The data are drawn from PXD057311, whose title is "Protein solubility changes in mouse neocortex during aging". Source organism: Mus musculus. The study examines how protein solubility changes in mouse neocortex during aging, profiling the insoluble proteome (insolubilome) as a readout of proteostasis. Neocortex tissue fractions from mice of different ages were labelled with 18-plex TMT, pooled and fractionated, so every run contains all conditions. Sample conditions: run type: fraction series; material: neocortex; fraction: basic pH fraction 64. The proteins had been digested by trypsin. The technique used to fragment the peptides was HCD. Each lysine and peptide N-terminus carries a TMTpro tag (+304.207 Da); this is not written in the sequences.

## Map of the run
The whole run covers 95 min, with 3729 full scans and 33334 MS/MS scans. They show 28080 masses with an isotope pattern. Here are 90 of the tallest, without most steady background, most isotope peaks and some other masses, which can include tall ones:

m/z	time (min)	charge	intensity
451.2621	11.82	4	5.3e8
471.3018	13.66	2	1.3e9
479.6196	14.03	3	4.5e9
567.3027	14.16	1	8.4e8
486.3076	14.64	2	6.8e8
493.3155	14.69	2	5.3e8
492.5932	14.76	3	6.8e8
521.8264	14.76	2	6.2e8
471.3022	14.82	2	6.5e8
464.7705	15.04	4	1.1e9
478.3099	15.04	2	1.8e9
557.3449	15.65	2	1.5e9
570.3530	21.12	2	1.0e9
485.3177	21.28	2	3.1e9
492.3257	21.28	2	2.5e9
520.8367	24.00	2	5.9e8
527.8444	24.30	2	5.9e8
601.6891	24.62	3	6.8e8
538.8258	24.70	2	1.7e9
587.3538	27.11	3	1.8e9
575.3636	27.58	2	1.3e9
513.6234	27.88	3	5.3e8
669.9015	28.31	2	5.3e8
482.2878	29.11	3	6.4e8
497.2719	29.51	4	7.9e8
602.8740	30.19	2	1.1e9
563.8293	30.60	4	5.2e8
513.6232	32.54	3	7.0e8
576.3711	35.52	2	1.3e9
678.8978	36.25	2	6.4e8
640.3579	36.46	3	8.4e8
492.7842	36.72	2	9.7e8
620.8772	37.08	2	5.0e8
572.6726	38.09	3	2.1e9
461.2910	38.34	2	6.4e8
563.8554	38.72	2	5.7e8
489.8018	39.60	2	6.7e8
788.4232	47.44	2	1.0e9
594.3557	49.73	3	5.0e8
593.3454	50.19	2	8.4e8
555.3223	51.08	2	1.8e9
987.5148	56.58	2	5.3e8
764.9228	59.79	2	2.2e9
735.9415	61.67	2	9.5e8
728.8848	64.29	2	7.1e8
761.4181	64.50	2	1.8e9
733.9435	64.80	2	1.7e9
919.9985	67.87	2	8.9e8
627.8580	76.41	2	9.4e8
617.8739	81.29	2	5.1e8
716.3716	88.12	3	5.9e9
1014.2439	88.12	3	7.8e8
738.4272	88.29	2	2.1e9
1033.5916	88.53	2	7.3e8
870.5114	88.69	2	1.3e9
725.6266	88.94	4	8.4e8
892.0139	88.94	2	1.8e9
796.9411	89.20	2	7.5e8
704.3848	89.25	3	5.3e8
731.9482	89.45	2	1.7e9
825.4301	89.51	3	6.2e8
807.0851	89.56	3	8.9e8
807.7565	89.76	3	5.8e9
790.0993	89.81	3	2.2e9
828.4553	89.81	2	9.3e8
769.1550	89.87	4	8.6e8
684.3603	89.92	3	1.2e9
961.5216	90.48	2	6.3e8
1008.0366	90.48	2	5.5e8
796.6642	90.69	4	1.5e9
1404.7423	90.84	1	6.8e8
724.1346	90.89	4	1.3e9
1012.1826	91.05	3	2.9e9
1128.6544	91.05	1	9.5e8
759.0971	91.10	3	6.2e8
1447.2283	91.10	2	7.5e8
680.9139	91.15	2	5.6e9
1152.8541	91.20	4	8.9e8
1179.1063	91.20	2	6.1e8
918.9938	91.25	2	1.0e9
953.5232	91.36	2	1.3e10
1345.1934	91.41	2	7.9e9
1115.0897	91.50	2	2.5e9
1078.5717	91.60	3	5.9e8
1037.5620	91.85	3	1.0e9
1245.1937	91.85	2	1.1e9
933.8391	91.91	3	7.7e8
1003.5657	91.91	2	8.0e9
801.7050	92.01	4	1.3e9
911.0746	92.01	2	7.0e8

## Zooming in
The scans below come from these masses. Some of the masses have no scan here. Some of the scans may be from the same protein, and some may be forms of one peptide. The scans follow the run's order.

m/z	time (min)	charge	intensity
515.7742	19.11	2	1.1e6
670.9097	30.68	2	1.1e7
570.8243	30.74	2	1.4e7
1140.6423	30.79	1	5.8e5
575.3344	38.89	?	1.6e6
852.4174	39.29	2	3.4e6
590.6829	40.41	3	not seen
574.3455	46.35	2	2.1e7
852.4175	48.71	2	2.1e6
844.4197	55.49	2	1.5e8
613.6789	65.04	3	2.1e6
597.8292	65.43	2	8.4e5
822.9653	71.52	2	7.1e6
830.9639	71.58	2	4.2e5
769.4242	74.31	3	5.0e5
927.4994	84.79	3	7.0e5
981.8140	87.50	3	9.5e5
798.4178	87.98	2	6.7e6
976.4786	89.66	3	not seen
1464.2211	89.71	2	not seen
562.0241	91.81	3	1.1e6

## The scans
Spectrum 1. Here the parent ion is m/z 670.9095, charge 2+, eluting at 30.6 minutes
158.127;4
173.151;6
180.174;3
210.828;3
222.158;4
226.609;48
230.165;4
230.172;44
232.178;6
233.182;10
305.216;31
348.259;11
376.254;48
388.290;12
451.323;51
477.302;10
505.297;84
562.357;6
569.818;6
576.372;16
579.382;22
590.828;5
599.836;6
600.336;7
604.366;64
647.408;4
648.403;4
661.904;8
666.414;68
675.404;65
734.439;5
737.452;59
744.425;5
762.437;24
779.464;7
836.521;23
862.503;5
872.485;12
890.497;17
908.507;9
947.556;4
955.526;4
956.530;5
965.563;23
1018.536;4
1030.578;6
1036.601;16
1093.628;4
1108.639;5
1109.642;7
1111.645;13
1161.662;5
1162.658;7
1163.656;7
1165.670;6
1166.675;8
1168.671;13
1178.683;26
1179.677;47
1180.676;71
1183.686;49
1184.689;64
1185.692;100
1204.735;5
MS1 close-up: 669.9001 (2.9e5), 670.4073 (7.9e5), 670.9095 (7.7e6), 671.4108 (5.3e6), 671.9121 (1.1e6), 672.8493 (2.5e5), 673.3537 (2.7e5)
Fragment ions:
m/z 451.323: y1 +K
m/z 579.382: y2 +Q
m/z 666.414: y3 +S
m/z 737.452: y4 +A
m/z 836.521: y5 +V
m/z 965.563: y6 +E
m/z 376.254: b1 +A
m/z 505.297: b2 +E
m/z 604.366: b3 +V
m/z 675.404: b4 +A
m/z 762.437: b5 +S
m/z 890.497: b6 +Q
m/z 562.357: y2-NH3
m/z 648.403: y3-H2O
m/z 947.556: y6-H2O
m/z 744.425: b5-H2O
m/z 872.485: b6-H2O
m/z 348.259: a1
m/z 477.302: a2
m/z 576.372: a3
m/z 647.408: a4
m/z 734.439: a5
m/z 862.503: a6
m/z 661.904: precursor-H2O++
m/z 305.216: intact tag
Possible sequences:
1. AEVASQK, 99%
Source protein: Band 4.1-like protein 2 (Epb41l2, O70318)

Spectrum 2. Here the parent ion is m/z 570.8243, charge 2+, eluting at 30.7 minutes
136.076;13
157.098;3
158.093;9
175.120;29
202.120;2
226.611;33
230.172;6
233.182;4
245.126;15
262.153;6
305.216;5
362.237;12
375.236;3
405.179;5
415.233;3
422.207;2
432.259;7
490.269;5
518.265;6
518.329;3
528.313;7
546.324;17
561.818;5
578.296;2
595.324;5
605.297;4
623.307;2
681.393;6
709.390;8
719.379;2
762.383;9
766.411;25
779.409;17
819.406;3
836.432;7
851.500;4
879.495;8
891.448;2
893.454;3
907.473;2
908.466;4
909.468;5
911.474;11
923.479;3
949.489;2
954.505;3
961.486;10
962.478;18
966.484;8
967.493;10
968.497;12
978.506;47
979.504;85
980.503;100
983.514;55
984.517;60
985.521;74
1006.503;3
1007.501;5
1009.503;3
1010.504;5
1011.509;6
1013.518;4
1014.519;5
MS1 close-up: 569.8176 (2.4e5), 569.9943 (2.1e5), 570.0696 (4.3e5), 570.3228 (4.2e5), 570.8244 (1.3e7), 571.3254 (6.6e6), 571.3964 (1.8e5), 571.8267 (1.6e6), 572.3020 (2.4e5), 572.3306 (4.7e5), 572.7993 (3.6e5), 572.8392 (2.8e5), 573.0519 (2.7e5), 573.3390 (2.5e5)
Fragment ions:
m/z 175.120: y1 +R
m/z 262.153: y2 +S
m/z 375.236: y3 +L
m/z 432.259: y4 +G
m/z 595.324: y5 +Y
m/z 779.409: y7 +PS
m/z 362.237: b1 +G
m/z 546.324: b3 +PS
m/z 709.390: b4 +Y
m/z 766.411: b5 +G
m/z 879.495: b6 +L
m/z 158.093: y1-NH3
m/z 245.126: y2-NH3
m/z 415.233: y4-NH3
m/z 578.296: y5-NH3
m/z 762.383: y7-NH3
m/z 528.313: b3-H2O
m/z 518.329: a3
m/z 681.393: a4
m/z 851.500: a6
m/z 561.818: precursor-H2O++
m/z 405.179: int(PSYG)
m/z 518.265: int(PSYGL)
m/z 605.297: int(PSYGLS)
m/z 136.076: imm. Y
m/z 305.216: intact tag
Possible sequences:
1. GPSYGLSR, 99%
Source protein: Transgelin-3 (Tagln3, Q9R1Q8) (or a close relative)

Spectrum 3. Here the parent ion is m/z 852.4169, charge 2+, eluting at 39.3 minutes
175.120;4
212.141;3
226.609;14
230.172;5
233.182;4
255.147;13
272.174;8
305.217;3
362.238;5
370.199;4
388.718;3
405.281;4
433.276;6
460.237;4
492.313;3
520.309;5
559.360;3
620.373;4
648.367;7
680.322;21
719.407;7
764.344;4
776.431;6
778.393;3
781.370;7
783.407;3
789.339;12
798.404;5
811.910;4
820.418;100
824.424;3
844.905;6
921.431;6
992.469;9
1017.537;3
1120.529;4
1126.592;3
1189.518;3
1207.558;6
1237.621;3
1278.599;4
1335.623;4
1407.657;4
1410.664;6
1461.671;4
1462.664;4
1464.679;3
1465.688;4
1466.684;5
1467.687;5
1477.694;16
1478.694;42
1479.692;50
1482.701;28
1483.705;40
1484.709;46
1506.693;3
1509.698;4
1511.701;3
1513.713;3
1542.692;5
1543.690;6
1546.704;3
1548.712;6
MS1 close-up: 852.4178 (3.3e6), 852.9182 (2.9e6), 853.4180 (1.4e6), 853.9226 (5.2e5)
Fragment ions:
m/z 175.120: y1 +R
m/z 272.174: y2 +P
m/z 460.237: y4 +GM
m/z 680.322: y6 +GY
m/z 781.370: y7 +T
m/z 362.238: b1 +G
m/z 433.276: b2 +A
m/z 520.309: b3 +S
m/z 648.367: b4 +Q
m/z 719.407: b5 +A
m/z 776.431: b6 +G
m/z 255.147: y2-NH3
m/z 764.344: y7-NH3
m/z 921.431: y9-CH4SO
m/z 992.469: y10-CH4SO
m/z 1120.529: y11-CH4SO
m/z 1207.558: y12-CH4SO
m/z 1278.599: y13-CH4SO
m/z 1017.537: b9-CH4SO
m/z 1237.621: b11-CH4SO
m/z 1511.701: b13-H2O
m/z 405.281: a2
m/z 492.313: a3
m/z 620.373: a4
m/z 820.418: precursor-CH4SO++
m/z 305.217: intact tag
Possible sequences:
1. GASQAGM(+15.99)TGYGMPR, 99%
Source protein: Transgelin-3 (Tagln3, Q9R1Q8) (or a close relative)

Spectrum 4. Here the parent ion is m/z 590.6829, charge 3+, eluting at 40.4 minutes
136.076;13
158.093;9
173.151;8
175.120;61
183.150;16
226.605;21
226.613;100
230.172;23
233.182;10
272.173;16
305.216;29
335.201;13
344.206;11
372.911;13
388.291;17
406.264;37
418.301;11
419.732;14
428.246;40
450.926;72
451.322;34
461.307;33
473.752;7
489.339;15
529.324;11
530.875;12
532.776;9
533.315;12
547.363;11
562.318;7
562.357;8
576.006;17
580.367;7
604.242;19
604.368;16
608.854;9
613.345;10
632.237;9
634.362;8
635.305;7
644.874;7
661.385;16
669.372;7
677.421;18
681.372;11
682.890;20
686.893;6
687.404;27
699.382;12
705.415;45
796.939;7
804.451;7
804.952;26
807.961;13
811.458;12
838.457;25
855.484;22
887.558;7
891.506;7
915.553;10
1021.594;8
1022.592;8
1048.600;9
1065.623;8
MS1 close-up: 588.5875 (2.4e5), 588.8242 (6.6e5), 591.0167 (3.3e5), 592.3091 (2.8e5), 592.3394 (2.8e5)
Fragment ions:
m/z 175.120: y1 +R
m/z 529.324: y4 +PTR
m/z 855.484: y7 +PQT
m/z 428.246: y7++
m/z 1065.623: y9 +PL
m/z 533.315: y9++
m/z 634.362: y11++ +TT
m/z 682.890: y12++ +P
m/z 406.264: b1 +T
m/z 604.368: b3 +PT
m/z 705.415: b4 +T
m/z 915.553: b6 +PL
m/z 158.093: y1-NH3
m/z 613.345: y5-NH3
m/z 838.457: y7-NH3
m/z 419.732: y7-NH3++
m/z 1048.600: y9-NH3
m/z 687.404: b4-H2O
m/z 677.421: a4
m/z 887.558: a6
m/z 681.372: int(PQTPTR)
m/z 305.216: intact tag
Possible sequences:
1. TPTTPLPQTPTRR, 99%
Source protein: Fibroblast growth factor receptor substrate 2 (Frs2, Q8C180)

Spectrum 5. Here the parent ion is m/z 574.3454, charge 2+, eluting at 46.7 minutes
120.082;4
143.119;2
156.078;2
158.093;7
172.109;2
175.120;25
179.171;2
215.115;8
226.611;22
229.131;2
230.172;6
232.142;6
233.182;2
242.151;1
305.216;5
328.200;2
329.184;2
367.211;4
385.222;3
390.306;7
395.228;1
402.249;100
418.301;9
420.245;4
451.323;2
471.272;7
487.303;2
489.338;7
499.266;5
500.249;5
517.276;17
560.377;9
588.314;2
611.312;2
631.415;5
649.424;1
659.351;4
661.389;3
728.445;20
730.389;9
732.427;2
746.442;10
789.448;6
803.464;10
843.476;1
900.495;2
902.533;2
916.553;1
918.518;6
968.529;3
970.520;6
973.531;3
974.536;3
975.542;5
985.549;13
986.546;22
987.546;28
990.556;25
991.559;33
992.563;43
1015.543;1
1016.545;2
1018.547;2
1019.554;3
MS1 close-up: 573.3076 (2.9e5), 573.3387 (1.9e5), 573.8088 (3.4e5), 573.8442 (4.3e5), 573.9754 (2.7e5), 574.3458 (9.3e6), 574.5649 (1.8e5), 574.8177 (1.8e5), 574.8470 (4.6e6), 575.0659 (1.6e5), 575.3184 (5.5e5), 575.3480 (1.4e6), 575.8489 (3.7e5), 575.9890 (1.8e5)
Fragment ions:
m/z 175.120: y1 +R
m/z 487.303: y5
m/z 728.445: y7 +LQ
m/z 420.245: b1 +D
m/z 661.389: b3 +LQ
m/z 732.427: b4 +A
m/z 789.448: b5 +G
m/z 902.533: b6 +L
m/z 158.093: y1-NH3
m/z 229.131: y2-NH3
m/z 305.216: intact tag
Possible sequences:
1. DLQAGLAR, 75%
Source protein: Neurochondrin (Ncdn, Q9Z0E0), if the peptide is right

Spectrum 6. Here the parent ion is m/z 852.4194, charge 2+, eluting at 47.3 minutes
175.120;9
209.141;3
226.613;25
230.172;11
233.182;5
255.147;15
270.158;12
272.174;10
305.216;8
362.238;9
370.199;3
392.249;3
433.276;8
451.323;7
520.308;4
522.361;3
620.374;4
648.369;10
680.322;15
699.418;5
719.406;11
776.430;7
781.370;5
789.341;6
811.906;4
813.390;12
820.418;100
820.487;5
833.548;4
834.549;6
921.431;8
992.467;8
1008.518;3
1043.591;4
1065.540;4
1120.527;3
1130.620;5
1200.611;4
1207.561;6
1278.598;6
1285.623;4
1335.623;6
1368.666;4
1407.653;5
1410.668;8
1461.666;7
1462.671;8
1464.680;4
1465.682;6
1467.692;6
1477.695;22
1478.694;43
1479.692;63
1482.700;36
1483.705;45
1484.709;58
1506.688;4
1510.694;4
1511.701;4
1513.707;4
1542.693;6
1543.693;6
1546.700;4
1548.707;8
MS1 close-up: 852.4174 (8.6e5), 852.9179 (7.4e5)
Fragment ions:
m/z 175.120: y1 +R
m/z 272.174: y2 +P
m/z 680.322: y6
m/z 781.370: y7 +T
m/z 362.238: b1 +G
m/z 433.276: b2 +A
m/z 520.308: b3 +S
m/z 648.369: b4 +Q
m/z 719.406: b5 +A
m/z 776.430: b6 +G
m/z 255.147: y2-NH3
m/z 921.431: y9-CH4SO
m/z 992.467: y10-CH4SO
m/z 1120.527: y11-CH4SO
m/z 1207.561: y12-CH4SO
m/z 1278.598: y13-CH4SO
m/z 1368.666: b12-CH4SO
m/z 1511.701: b13-H2O
m/z 620.374: a4
m/z 820.418: precursor-CH4SO++
m/z 305.216: intact tag
Possible sequences:
1. GASQAGM(+15.99)TGYGMPR, 45%
2. GASQAGMTGYGM(+15.99)PR, 45%
Source protein: Transgelin-3 (Tagln3, Q9R1Q8) (or a close relative)

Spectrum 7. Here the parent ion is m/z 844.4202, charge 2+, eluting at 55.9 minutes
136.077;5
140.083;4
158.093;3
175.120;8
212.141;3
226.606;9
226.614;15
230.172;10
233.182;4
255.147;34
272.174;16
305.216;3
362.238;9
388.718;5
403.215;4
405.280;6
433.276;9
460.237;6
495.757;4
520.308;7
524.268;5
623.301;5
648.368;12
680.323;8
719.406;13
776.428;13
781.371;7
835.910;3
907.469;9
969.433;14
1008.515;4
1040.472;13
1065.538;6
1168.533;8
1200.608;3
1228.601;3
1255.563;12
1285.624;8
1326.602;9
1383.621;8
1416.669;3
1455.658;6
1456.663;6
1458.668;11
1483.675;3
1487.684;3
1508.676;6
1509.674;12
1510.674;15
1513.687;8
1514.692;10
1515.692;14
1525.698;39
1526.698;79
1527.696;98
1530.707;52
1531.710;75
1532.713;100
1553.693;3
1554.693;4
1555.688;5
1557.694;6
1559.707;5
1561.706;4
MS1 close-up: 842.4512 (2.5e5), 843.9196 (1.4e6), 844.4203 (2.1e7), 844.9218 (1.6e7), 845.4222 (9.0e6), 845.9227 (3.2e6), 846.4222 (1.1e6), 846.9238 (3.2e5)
Compared with scan 3, this peptide measures about 15.99 Da lighter. Shared peaks include scan 3's b4, b5, b6, y1, y2, y4, y6 and y7.
Fragment ions:
m/z 175.120: y1 +R
m/z 272.174: y2 +P
m/z 403.215: y3 +M
m/z 460.237: y4 +G
m/z 623.301: y5 +Y
m/z 680.323: y6 +G
m/z 781.371: y7 +T
m/z 969.433: y9 +GM
m/z 1040.472: y10 +A
m/z 1168.533: y11 +Q
m/z 1255.563: y12 +S
m/z 1326.602: y13 +A
m/z 362.238: b1 +G
m/z 433.276: b2 +A
m/z 520.308: b3 +S
m/z 648.368: b4 +Q
m/z 719.406: b5 +A
m/z 776.428: b6 +G
m/z 907.469: b7 +M
m/z 1008.515: b8 +T
m/z 1065.538: b9 +G
m/z 1228.601: b10 +Y
m/z 1285.624: b11 +G
m/z 1416.669: b12 +M
m/z 158.093: y1-NH3
m/z 255.147: y2-NH3
m/z 405.280: a2
m/z 1200.608: a10
m/z 835.910: precursor-NH3++
m/z 136.077: imm. Y
m/z 305.216: intact tag
Possible sequences:
1. GASQAGMTGYGMPR, 99%
Source protein: Transgelin-3 (Tagln3, Q9R1Q8) (or a close relative)

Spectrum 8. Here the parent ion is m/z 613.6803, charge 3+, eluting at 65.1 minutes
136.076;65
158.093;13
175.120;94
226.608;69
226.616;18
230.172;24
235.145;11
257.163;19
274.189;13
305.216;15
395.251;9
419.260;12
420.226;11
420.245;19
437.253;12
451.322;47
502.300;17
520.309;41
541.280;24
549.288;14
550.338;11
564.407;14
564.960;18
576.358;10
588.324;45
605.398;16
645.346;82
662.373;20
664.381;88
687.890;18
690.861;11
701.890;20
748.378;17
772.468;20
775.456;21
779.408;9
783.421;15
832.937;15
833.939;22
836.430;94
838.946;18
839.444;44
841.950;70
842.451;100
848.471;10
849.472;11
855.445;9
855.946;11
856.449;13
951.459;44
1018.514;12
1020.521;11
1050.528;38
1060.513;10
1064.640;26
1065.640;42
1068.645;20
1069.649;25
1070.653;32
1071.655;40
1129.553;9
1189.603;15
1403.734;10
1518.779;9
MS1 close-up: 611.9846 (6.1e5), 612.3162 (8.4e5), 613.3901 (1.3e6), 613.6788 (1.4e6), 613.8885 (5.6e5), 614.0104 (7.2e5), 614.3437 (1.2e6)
Fragment ions:
m/z 175.120: y1 +R
m/z 274.189: y2 +V
m/z 437.253: y3 +Y
m/z 550.338: y4 +I
m/z 664.381: y5 +N
m/z 779.408: y6 +D
m/z 836.430: y7 +G
m/z 951.459: y8 +D
m/z 1050.528: y9 +V
m/z 419.260: b1 +N
m/z 520.309: b2 +T
m/z 395.251: b4++ +LR
m/z 502.300: b6++ +VD
m/z 588.324: b8++ +GD
m/z 645.346: b9++ +N
m/z 701.890: b10++ +I
m/z 783.421: b11++ +Y
m/z 158.093: y1-NH3
m/z 257.163: y2-NH3
m/z 420.226: y3-NH3
m/z 1189.603: y10-NH3
m/z 1403.734: y12-NH3
m/z 772.468: b4-NH3
m/z 605.398: a3
m/z 136.076: imm. Y
m/z 305.216: intact tag
Possible sequences:
1. NTLRVDGDNIYVR, 99%
Source protein: Band 4.1-like protein 2 (Epb41l2, O70318)

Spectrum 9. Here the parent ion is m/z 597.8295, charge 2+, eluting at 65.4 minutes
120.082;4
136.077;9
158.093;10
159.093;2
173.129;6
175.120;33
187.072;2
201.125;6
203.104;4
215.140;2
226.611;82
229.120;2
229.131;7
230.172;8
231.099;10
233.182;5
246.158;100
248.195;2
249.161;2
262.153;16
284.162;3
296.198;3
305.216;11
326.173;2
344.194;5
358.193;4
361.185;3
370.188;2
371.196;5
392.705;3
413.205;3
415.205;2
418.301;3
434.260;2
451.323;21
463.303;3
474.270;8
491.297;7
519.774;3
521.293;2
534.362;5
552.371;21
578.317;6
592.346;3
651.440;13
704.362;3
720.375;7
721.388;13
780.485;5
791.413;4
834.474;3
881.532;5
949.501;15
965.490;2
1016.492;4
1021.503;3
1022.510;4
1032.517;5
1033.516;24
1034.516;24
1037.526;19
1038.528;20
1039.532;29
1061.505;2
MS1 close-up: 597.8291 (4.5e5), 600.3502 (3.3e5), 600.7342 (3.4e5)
Fragment ions:
m/z 175.120: y1 +R
m/z 246.158: y2 +A
m/z 361.185: y3 +D
m/z 474.270: y4 +L
m/z 704.362: y6 +TE
m/z 491.297: b1 +W
m/z 592.346: b2 +T
m/z 721.388: b3 +E
m/z 834.474: b4 +L
m/z 949.501: b5 +D
m/z 158.093: y1-NH3
m/z 229.131: y2-NH3
m/z 463.303: a1
m/z 159.093: imm. W
m/z 305.216: intact tag
Possible sequences:
1. WTELDAR, 99%
Source protein: EMILIN-2 (Emilin2, Q8K482)

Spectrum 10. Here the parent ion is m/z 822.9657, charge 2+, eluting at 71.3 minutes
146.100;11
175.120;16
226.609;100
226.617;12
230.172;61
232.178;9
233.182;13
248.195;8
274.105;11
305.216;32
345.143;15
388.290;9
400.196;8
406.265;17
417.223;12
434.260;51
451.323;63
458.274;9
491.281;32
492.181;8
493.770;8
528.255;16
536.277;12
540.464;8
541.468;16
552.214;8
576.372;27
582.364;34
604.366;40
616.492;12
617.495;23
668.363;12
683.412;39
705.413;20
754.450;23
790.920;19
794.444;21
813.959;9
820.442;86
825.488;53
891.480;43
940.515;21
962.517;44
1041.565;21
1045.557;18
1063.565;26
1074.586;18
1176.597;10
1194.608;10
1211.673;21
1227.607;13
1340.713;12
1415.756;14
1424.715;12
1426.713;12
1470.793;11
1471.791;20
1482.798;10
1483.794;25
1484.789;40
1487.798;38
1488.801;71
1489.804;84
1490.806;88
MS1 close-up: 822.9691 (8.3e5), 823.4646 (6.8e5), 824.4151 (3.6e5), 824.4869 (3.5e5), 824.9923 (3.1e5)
Fragment ions:
m/z 451.323: y1 +K
m/z 582.364: y2 +M
m/z 683.412: y3 +T
m/z 754.450: y4 +A
m/z 825.488: y5 +A
m/z 940.515: y6 +D
m/z 1041.565: y7 +T
m/z 1211.673: y9 +GI
m/z 434.260: b1 +E
m/z 491.281: b2 +G
m/z 604.366: b3 +I
m/z 705.413: b4 +T
m/z 820.442: b5 +D
m/z 891.480: b6 +A
m/z 962.517: b7 +A
m/z 1063.565: b8 +T
m/z 1194.608: b9 +M
m/z 1045.557: b8-H2O
m/z 1176.597: b9-H2O
m/z 406.265: a1
m/z 576.372: a3
m/z 813.959: precursor-H2O++
m/z 305.216: intact tag
Possible sequences:
1. EGITDAATMK, 99%
Source protein: RAC-gamma serine/threonine-protein kinase (Akt3, Q9WUA6)

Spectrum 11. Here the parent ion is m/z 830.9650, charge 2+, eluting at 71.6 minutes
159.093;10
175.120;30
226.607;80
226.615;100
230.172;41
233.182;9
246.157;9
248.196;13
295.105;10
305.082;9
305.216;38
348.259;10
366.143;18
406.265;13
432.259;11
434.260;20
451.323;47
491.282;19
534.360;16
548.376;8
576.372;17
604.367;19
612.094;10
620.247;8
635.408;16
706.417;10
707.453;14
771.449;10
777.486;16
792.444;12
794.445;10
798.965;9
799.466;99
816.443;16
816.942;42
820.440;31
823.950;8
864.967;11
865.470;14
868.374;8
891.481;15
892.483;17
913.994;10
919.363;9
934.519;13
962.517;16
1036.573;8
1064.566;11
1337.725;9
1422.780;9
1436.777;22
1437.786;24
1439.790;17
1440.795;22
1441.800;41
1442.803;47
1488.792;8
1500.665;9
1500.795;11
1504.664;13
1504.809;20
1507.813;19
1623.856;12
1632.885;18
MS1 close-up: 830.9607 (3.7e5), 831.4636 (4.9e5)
Compared with scan 10, the neutral mass is about 16.00 Da heavier. Shared peaks include scan 10's b1, b2, b3, b5, b6, b7 and y1.
Fragment ions:
m/z 451.323: y1 +K
m/z 434.260: b1 +E
m/z 491.282: b2 +G
m/z 604.367: b3 +I
m/z 820.440: b5 +TD
m/z 891.481: b6 +A
m/z 962.517: b7 +A
m/z 534.360: y2-CH4SO
m/z 635.408: y3-CH4SO
m/z 777.486: y5-CH4SO
m/z 406.265: a1
m/z 576.372: a3
m/z 792.444: a5
m/z 934.519: a7
m/z 798.965: precursor-CH4SO++
m/z 305.216: intact tag
m/z 892.483: b6 13C
Possible sequences:
1. EGITDAATM(+15.99)K, 99%
Source protein: RAC-gamma serine/threonine-protein kinase (Akt3, Q9WUA6)

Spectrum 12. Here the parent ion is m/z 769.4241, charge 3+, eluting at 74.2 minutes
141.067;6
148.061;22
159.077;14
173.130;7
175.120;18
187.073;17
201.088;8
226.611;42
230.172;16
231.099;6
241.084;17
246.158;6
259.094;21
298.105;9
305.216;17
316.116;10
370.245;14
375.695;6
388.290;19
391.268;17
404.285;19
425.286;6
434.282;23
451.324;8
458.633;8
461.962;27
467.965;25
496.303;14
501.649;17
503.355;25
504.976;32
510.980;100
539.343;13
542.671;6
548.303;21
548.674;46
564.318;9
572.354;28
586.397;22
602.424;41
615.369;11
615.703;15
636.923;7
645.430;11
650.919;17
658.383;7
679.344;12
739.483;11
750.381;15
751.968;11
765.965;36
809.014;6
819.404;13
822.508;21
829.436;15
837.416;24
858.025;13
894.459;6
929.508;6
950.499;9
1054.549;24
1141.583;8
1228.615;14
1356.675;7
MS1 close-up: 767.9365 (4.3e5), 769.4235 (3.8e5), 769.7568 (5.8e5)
Fragment ions:
m/z 148.061: y1 +E
m/z 404.285: b1 +V
m/z 503.355: b2 +V
m/z 602.424: b3 +V
m/z 739.483: b4 +H
m/z 370.245: b4++
m/z 586.397: b5++ +K
m/z 650.919: b6++ +E
m/z 765.965: b8++ +TE
m/z 822.508: b9++ +L
m/z 858.025: b10++ +A
m/z 259.094: y2-H2O
m/z 316.116: y3-H2O
m/z 305.216: intact tag
Possible sequences:
1. VVVHKETELAEEGEE, 99%
Source protein: Band 4.1-like protein 2 (Epb41l2, O70318)
Probable co-eluting peptide: ENMASLQSSPQHQELFR (3+), giving y1 175.120, b2 548.303, y4 564.318, b3 679.344, b4 750.381, y6 829.436, b5 837.416, b6 950.499, y8 1054.549, y9 1141.583, y10 1228.615, y11 1356.675

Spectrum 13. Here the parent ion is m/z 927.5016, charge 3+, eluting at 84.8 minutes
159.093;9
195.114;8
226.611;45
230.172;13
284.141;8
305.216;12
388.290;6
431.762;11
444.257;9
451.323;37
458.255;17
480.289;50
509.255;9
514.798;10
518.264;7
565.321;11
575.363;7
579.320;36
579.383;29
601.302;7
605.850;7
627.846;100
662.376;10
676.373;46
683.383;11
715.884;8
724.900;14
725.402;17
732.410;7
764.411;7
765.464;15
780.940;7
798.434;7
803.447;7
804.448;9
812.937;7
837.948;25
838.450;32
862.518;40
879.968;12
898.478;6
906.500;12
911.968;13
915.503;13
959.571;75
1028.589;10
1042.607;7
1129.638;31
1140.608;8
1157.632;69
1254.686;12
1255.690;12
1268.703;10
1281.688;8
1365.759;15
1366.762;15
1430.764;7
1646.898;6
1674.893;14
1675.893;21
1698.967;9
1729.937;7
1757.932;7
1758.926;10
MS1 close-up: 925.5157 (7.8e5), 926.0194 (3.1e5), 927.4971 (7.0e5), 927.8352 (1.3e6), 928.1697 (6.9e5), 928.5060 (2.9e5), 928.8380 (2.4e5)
Fragment ions:
m/z 451.323: y1 +K
m/z 579.383: y2 +Q
m/z 765.464: y3 +W
m/z 862.518: y4 +P
m/z 431.762: y4++
m/z 959.571: y5 +P
m/z 480.289: y5++
m/z 575.363: b3 +GGR
m/z 915.503: b6 +PNE
m/z 458.255: b6++
m/z 1028.589: b7 +I
m/z 514.798: b7++
m/z 1157.632: b8 +E
m/z 579.320: b8++
m/z 1254.686: b9 +P
m/z 627.846: b9++
m/z 676.373: b10++ +P
m/z 724.900: b11++ +P
m/z 1674.893: b13 +PE
m/z 837.948: b13++
m/z 1042.607: y6-CH4SO
m/z 1268.703: y8-CH4SO
m/z 1365.759: y9-CH4SO
m/z 898.478: b6-NH3
m/z 1140.608: b8-NH3
m/z 1757.932: b14-CH4SO
m/z 1129.638: a8
m/z 1646.898: a13
m/z 195.114: int(PP)
m/z 284.141: int(PW)
m/z 509.255: int(PPWQ)
m/z 518.264: int(PPPPE)
m/z 159.093: imm. W
m/z 305.216: intact tag
m/z 725.402: b11++ 13C
m/z 838.450: b13++ 13C
m/z 1255.690: b9 13C
m/z 1366.762: y9-CH4SO 13C
m/z 1675.893: b13 13C
m/z 1758.926: b14-CH4SO 13C
Possible sequences:
1. GGRPNEIEPPPPEM(+15.99)PPWQK, 99%
Source protein: Protein FAM98A (Fam98a, Q3TJZ6) (or a close relative)

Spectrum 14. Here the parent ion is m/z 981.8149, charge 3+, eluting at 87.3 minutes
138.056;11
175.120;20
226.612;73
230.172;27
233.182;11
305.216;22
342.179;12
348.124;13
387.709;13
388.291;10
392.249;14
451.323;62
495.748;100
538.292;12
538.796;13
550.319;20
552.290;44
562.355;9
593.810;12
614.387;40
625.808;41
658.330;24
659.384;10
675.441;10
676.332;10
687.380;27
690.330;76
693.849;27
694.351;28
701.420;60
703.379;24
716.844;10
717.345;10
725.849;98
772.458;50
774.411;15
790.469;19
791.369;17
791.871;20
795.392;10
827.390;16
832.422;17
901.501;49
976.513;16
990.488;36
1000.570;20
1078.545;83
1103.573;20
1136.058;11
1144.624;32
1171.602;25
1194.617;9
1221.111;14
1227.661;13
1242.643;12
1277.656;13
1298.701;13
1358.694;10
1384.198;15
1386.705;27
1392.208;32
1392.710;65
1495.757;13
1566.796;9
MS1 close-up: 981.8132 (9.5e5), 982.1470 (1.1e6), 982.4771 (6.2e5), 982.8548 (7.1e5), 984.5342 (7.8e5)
Fragment ions:
m/z 451.323: y1 +K
m/z 614.387: y2 +Y
m/z 701.420: y3 +S
m/z 772.458: y4 +A
m/z 901.501: y5 +E
m/z 1000.570: y6 +V
m/z 1144.624: y8 +GS
m/z 550.319: b3 +ASS
m/z 687.380: b4 +H
m/z 774.411: b5 +S
m/z 387.709: b5++
m/z 990.488: b7 +TD
m/z 495.748: b7++
m/z 1103.573: b8 +L
m/z 552.290: b8++
m/z 625.808: b9++ +M(+15.99)
m/z 690.330: b10++ +E
m/z 725.849: b11++ +A
m/z 791.369: b12++ +M
m/z 1227.661: y9-CH4SO
m/z 1298.701: y10-CH4SO
m/z 716.844: b11-H2O++
m/z 659.384: a4
m/z 348.124: int(M(+15.99)EA)
m/z 305.216: intact tag
m/z 717.345: b11-H2O++ 13C
m/z 791.871: b12++ 13C
Possible sequences:
1. ASSHSTDLM(+15.99)EAMAM(+15.99)GSVEASYK, 95%
Source protein: Isoform M1 of Pyruvate kinase PKM (Pkm, P52480-2)
Probable co-eluting peptide: SLGLDTNASQAAGGRAPLEEGSLSPSR (3+), giving y1 175.120, b3 562.355, b4 675.441, y7 703.379, b5 790.469, y8 832.422, y11 1171.602, y12 1242.643

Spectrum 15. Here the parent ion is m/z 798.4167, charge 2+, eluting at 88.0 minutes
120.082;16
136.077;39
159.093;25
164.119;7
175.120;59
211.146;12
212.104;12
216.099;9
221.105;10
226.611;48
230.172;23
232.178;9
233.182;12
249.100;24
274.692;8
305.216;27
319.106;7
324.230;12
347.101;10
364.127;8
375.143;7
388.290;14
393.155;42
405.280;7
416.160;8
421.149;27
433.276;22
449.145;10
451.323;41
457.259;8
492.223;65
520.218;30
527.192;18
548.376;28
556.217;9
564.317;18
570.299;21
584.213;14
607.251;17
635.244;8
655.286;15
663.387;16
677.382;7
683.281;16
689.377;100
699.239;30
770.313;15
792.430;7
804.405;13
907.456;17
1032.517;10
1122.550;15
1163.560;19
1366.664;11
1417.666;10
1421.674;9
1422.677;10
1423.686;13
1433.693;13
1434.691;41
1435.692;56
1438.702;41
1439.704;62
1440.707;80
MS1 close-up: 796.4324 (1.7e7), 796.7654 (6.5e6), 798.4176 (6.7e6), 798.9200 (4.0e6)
Fragment ions:
m/z 175.120: y1 +R
m/z 689.377: y5
m/z 804.405: y6 +D
m/z 1032.517: y8 +VE
m/z 1163.560: y9 +M
m/z 433.276: b1 +Q
m/z 564.317: b2 +M
m/z 663.387: b3 +V
m/z 792.430: b4 +E
m/z 907.456: b5 +D
m/z 1122.550: b7 +SQ
m/z 457.259: y3-NH3
m/z 405.280: a1
m/z 159.093: imm. W
m/z 305.216: intact tag
Possible sequences:
1. QMVEDSQWLR, 99%
Source protein: Protein-tyrosine kinase 2-beta (Ptk2b, Q9QVP9)

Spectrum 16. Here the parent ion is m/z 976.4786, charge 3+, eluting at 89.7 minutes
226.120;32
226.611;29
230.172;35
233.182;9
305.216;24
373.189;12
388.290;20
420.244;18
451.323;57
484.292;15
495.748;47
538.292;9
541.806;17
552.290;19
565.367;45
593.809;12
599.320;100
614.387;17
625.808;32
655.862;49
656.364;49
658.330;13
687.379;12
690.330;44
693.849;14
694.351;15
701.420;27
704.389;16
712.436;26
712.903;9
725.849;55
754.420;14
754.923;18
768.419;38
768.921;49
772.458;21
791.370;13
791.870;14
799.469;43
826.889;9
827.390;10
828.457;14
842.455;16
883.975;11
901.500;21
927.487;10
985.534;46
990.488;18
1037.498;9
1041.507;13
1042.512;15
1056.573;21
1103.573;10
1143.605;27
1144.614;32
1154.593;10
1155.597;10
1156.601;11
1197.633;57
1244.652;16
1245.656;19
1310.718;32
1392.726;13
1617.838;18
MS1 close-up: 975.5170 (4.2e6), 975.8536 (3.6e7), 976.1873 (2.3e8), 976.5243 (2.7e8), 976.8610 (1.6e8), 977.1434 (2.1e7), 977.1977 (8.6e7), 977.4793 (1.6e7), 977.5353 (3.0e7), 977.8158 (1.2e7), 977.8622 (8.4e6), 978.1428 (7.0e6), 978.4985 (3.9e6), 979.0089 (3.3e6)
Compared with scan 14, the neutral mass is about 16.01 Da lighter. Shared peaks include that scan's b10++, b11++, b12++, y1, y2, y3, y4 and y5.
Fragment ions:
m/z 451.323: y1 +K
m/z 614.387: y2 +Y
m/z 701.420: y3 +S
m/z 772.458: y4 +A
m/z 901.500: y5 +E
m/z 687.379: b4
m/z 990.488: b7 +STD
m/z 495.748: b7++
m/z 1103.573: b8 +L
m/z 552.290: b8++
m/z 625.808: b9++ +M(+15.99)
m/z 690.330: b10++ +E
m/z 725.849: b11++ +A
m/z 791.370: b12++ +M
m/z 826.889: b13++ +A
m/z 305.216: intact tag
m/z 791.870: b12++ 13C
m/z 827.390: b13++ 13C
Possible sequences:
1. ASSHSTDLM(+15.99)EAMAMGSVEASYK, 99%
Source protein: Isoform M1 of Pyruvate kinase PKM (Pkm, P52480-2)

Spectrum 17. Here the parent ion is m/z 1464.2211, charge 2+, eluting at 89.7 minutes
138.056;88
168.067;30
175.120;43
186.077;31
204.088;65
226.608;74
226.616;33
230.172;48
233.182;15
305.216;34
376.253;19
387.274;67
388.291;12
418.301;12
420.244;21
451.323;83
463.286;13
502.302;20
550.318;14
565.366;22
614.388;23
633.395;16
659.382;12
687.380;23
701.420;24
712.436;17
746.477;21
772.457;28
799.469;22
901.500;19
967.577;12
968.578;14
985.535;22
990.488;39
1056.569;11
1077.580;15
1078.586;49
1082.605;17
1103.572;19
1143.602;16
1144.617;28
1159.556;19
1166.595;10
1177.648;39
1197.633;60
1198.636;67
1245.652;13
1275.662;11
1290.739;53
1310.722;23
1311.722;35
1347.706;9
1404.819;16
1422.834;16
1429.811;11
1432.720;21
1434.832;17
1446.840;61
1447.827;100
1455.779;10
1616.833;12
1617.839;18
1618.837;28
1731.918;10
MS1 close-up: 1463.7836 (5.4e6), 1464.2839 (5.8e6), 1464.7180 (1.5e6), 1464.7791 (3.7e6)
The same neutral mass as scan 16, in a different charge state and at about the same time. The peaks in common include that scan's b4, b7, b8, y1, y2, y3, y4 and y5.
Fragment ions:
m/z 451.323: y1 +K
m/z 614.388: y2 +Y
m/z 701.420: y3 +S
m/z 772.457: y4 +A
m/z 901.500: y5 +E
m/z 1144.617: y8 +GSV
m/z 1275.662: y9 +M
m/z 376.253: b1 +A
m/z 463.286: b2 +S
m/z 550.318: b3 +S
m/z 687.380: b4 +H
m/z 990.488: b7 +STD
m/z 1103.572: b8 +L
m/z 659.382: a4
m/z 305.216: intact tag
Possible sequences:
1. ASSHSTDLM(+15.99)EAMAMGSVEASYK, 50%
2. ASSHSTDLMEAM(+15.99)AMGSVEASYK, 45%
Source protein: Isoform M1 of Pyruvate kinase PKM (Pkm, P52480-2)

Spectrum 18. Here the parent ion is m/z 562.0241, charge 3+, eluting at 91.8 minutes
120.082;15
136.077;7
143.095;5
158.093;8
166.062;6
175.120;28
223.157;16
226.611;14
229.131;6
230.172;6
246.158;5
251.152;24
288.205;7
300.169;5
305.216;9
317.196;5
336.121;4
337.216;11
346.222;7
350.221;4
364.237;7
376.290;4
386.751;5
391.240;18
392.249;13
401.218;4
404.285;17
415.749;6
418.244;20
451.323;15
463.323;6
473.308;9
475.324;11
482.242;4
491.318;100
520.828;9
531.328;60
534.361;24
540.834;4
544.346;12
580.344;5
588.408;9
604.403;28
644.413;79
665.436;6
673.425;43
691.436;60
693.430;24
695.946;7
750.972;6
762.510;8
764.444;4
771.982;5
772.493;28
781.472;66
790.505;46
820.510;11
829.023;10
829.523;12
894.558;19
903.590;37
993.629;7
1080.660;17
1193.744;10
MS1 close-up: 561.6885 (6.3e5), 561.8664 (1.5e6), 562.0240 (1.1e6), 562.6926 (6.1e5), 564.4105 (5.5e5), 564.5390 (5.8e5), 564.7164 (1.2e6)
Fragment ions:
m/z 175.120: y1 +R
m/z 246.158: y2 +A
m/z 317.196: y3 +A
m/z 418.244: y4 +T
m/z 531.328: y5 +I
m/z 644.413: y6 +L
m/z 781.472: y7 +H
m/z 391.240: y7++
m/z 894.558: y8 +I
m/z 993.629: y9 +V
m/z 1080.660: y10 +S
m/z 540.834: y10++
m/z 1193.744: y11 +I
m/z 392.249: b1 +S
m/z 491.318: b2 +V
m/z 604.403: b3 +I
m/z 691.436: b4 +S
m/z 790.505: b5 +V
m/z 903.590: b6 +I
m/z 520.828: b7++ +H
m/z 158.093: y1-NH3
m/z 229.131: y2-NH3
m/z 300.169: y3-NH3
m/z 401.218: y4-NH3
m/z 764.444: y7-NH3
m/z 473.308: b2-H2O
m/z 673.425: b4-H2O
m/z 772.493: b5-H2O
m/z 463.323: a2
m/z 762.510: a5
m/z 223.157: int(IH-CO)
m/z 251.152: int(IH)
m/z 350.221: int(VIH)
m/z 364.237: int(IHL)
m/z 305.216: intact tag
Possible sequences:
1. SVISVIHLITAAR, 99%
Source protein: CDP-diacylglycerol--inositol 3-phosphatidyltransferase (Cdipt, Q8VDP6)

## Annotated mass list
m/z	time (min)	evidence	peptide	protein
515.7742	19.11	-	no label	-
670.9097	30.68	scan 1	AEVASQK	Epb41l2
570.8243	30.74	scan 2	GPSYGLSR	Tagln3 (or a close relative)
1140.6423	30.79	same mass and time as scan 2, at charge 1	GPSYGLSR	Tagln3 (or a close relative)
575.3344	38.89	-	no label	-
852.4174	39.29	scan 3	GASQAGM(+15.99)TGYGMPR	Tagln3 (or a close relative)
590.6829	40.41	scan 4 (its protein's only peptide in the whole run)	TPTTPLPQTPTRR	Frs2 (rests on one peptide)
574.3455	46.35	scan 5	DLQAGLAR (uncertain)	Ncdn, if the peptide is right
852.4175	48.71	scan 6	GASQAGM(+15.99)TGYGMPR (site uncertain)	Tagln3 (or a close relative)
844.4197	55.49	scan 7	GASQAGMTGYGMPR	Tagln3 (or a close relative)
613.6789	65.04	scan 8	NTLRVDGDNIYVR	Epb41l2
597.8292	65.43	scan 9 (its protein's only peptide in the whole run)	WTELDAR	Emilin2 (rests on one peptide)
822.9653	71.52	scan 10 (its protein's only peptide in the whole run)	EGITDAATMK	Akt3 (rests on one peptide)
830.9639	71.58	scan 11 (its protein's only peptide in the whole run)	EGITDAATM(+15.99)K	Akt3 (rests on one peptide)
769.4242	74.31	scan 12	VVVHKETELAEEGEE	Epb41l2
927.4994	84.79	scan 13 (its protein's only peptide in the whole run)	GGRPNEIEPPPPEM(+15.99)PPWQK	Fam98a (or a close relative) (rests on one peptide)
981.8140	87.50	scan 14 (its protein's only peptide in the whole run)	ASSHSTDLM(+15.99)EAMAM(+15.99)GSVEASYK	Pkm (rests on one peptide)
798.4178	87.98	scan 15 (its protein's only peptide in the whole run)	QMVEDSQWLR	Ptk2b (rests on one peptide)
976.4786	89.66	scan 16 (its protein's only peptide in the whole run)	ASSHSTDLM(+15.99)EAMAMGSVEASYK	Pkm (rests on one peptide)
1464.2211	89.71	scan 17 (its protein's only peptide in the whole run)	ASSHSTDLM(+15.99)EAMAMGSVEASYK (site uncertain)	Pkm (rests on one peptide)
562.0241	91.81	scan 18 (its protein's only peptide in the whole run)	SVISVIHLITAAR	Cdipt (rests on one peptide)

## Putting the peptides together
- Scans 1, 8 and 12: 3 peptides of Band 4.1-like protein 2 (Epb41l2, O70318). These scans cover residues 197-203, 596-608 and 974-988 of its 988 residues.
- Scans 2, 3, 6 and 7: 2 peptides of Transgelin-3 (Tagln3, Q9R1Q8). These scans cover residues 5-12 and 183-196 of its 199 residues. Each could also come from a close relative.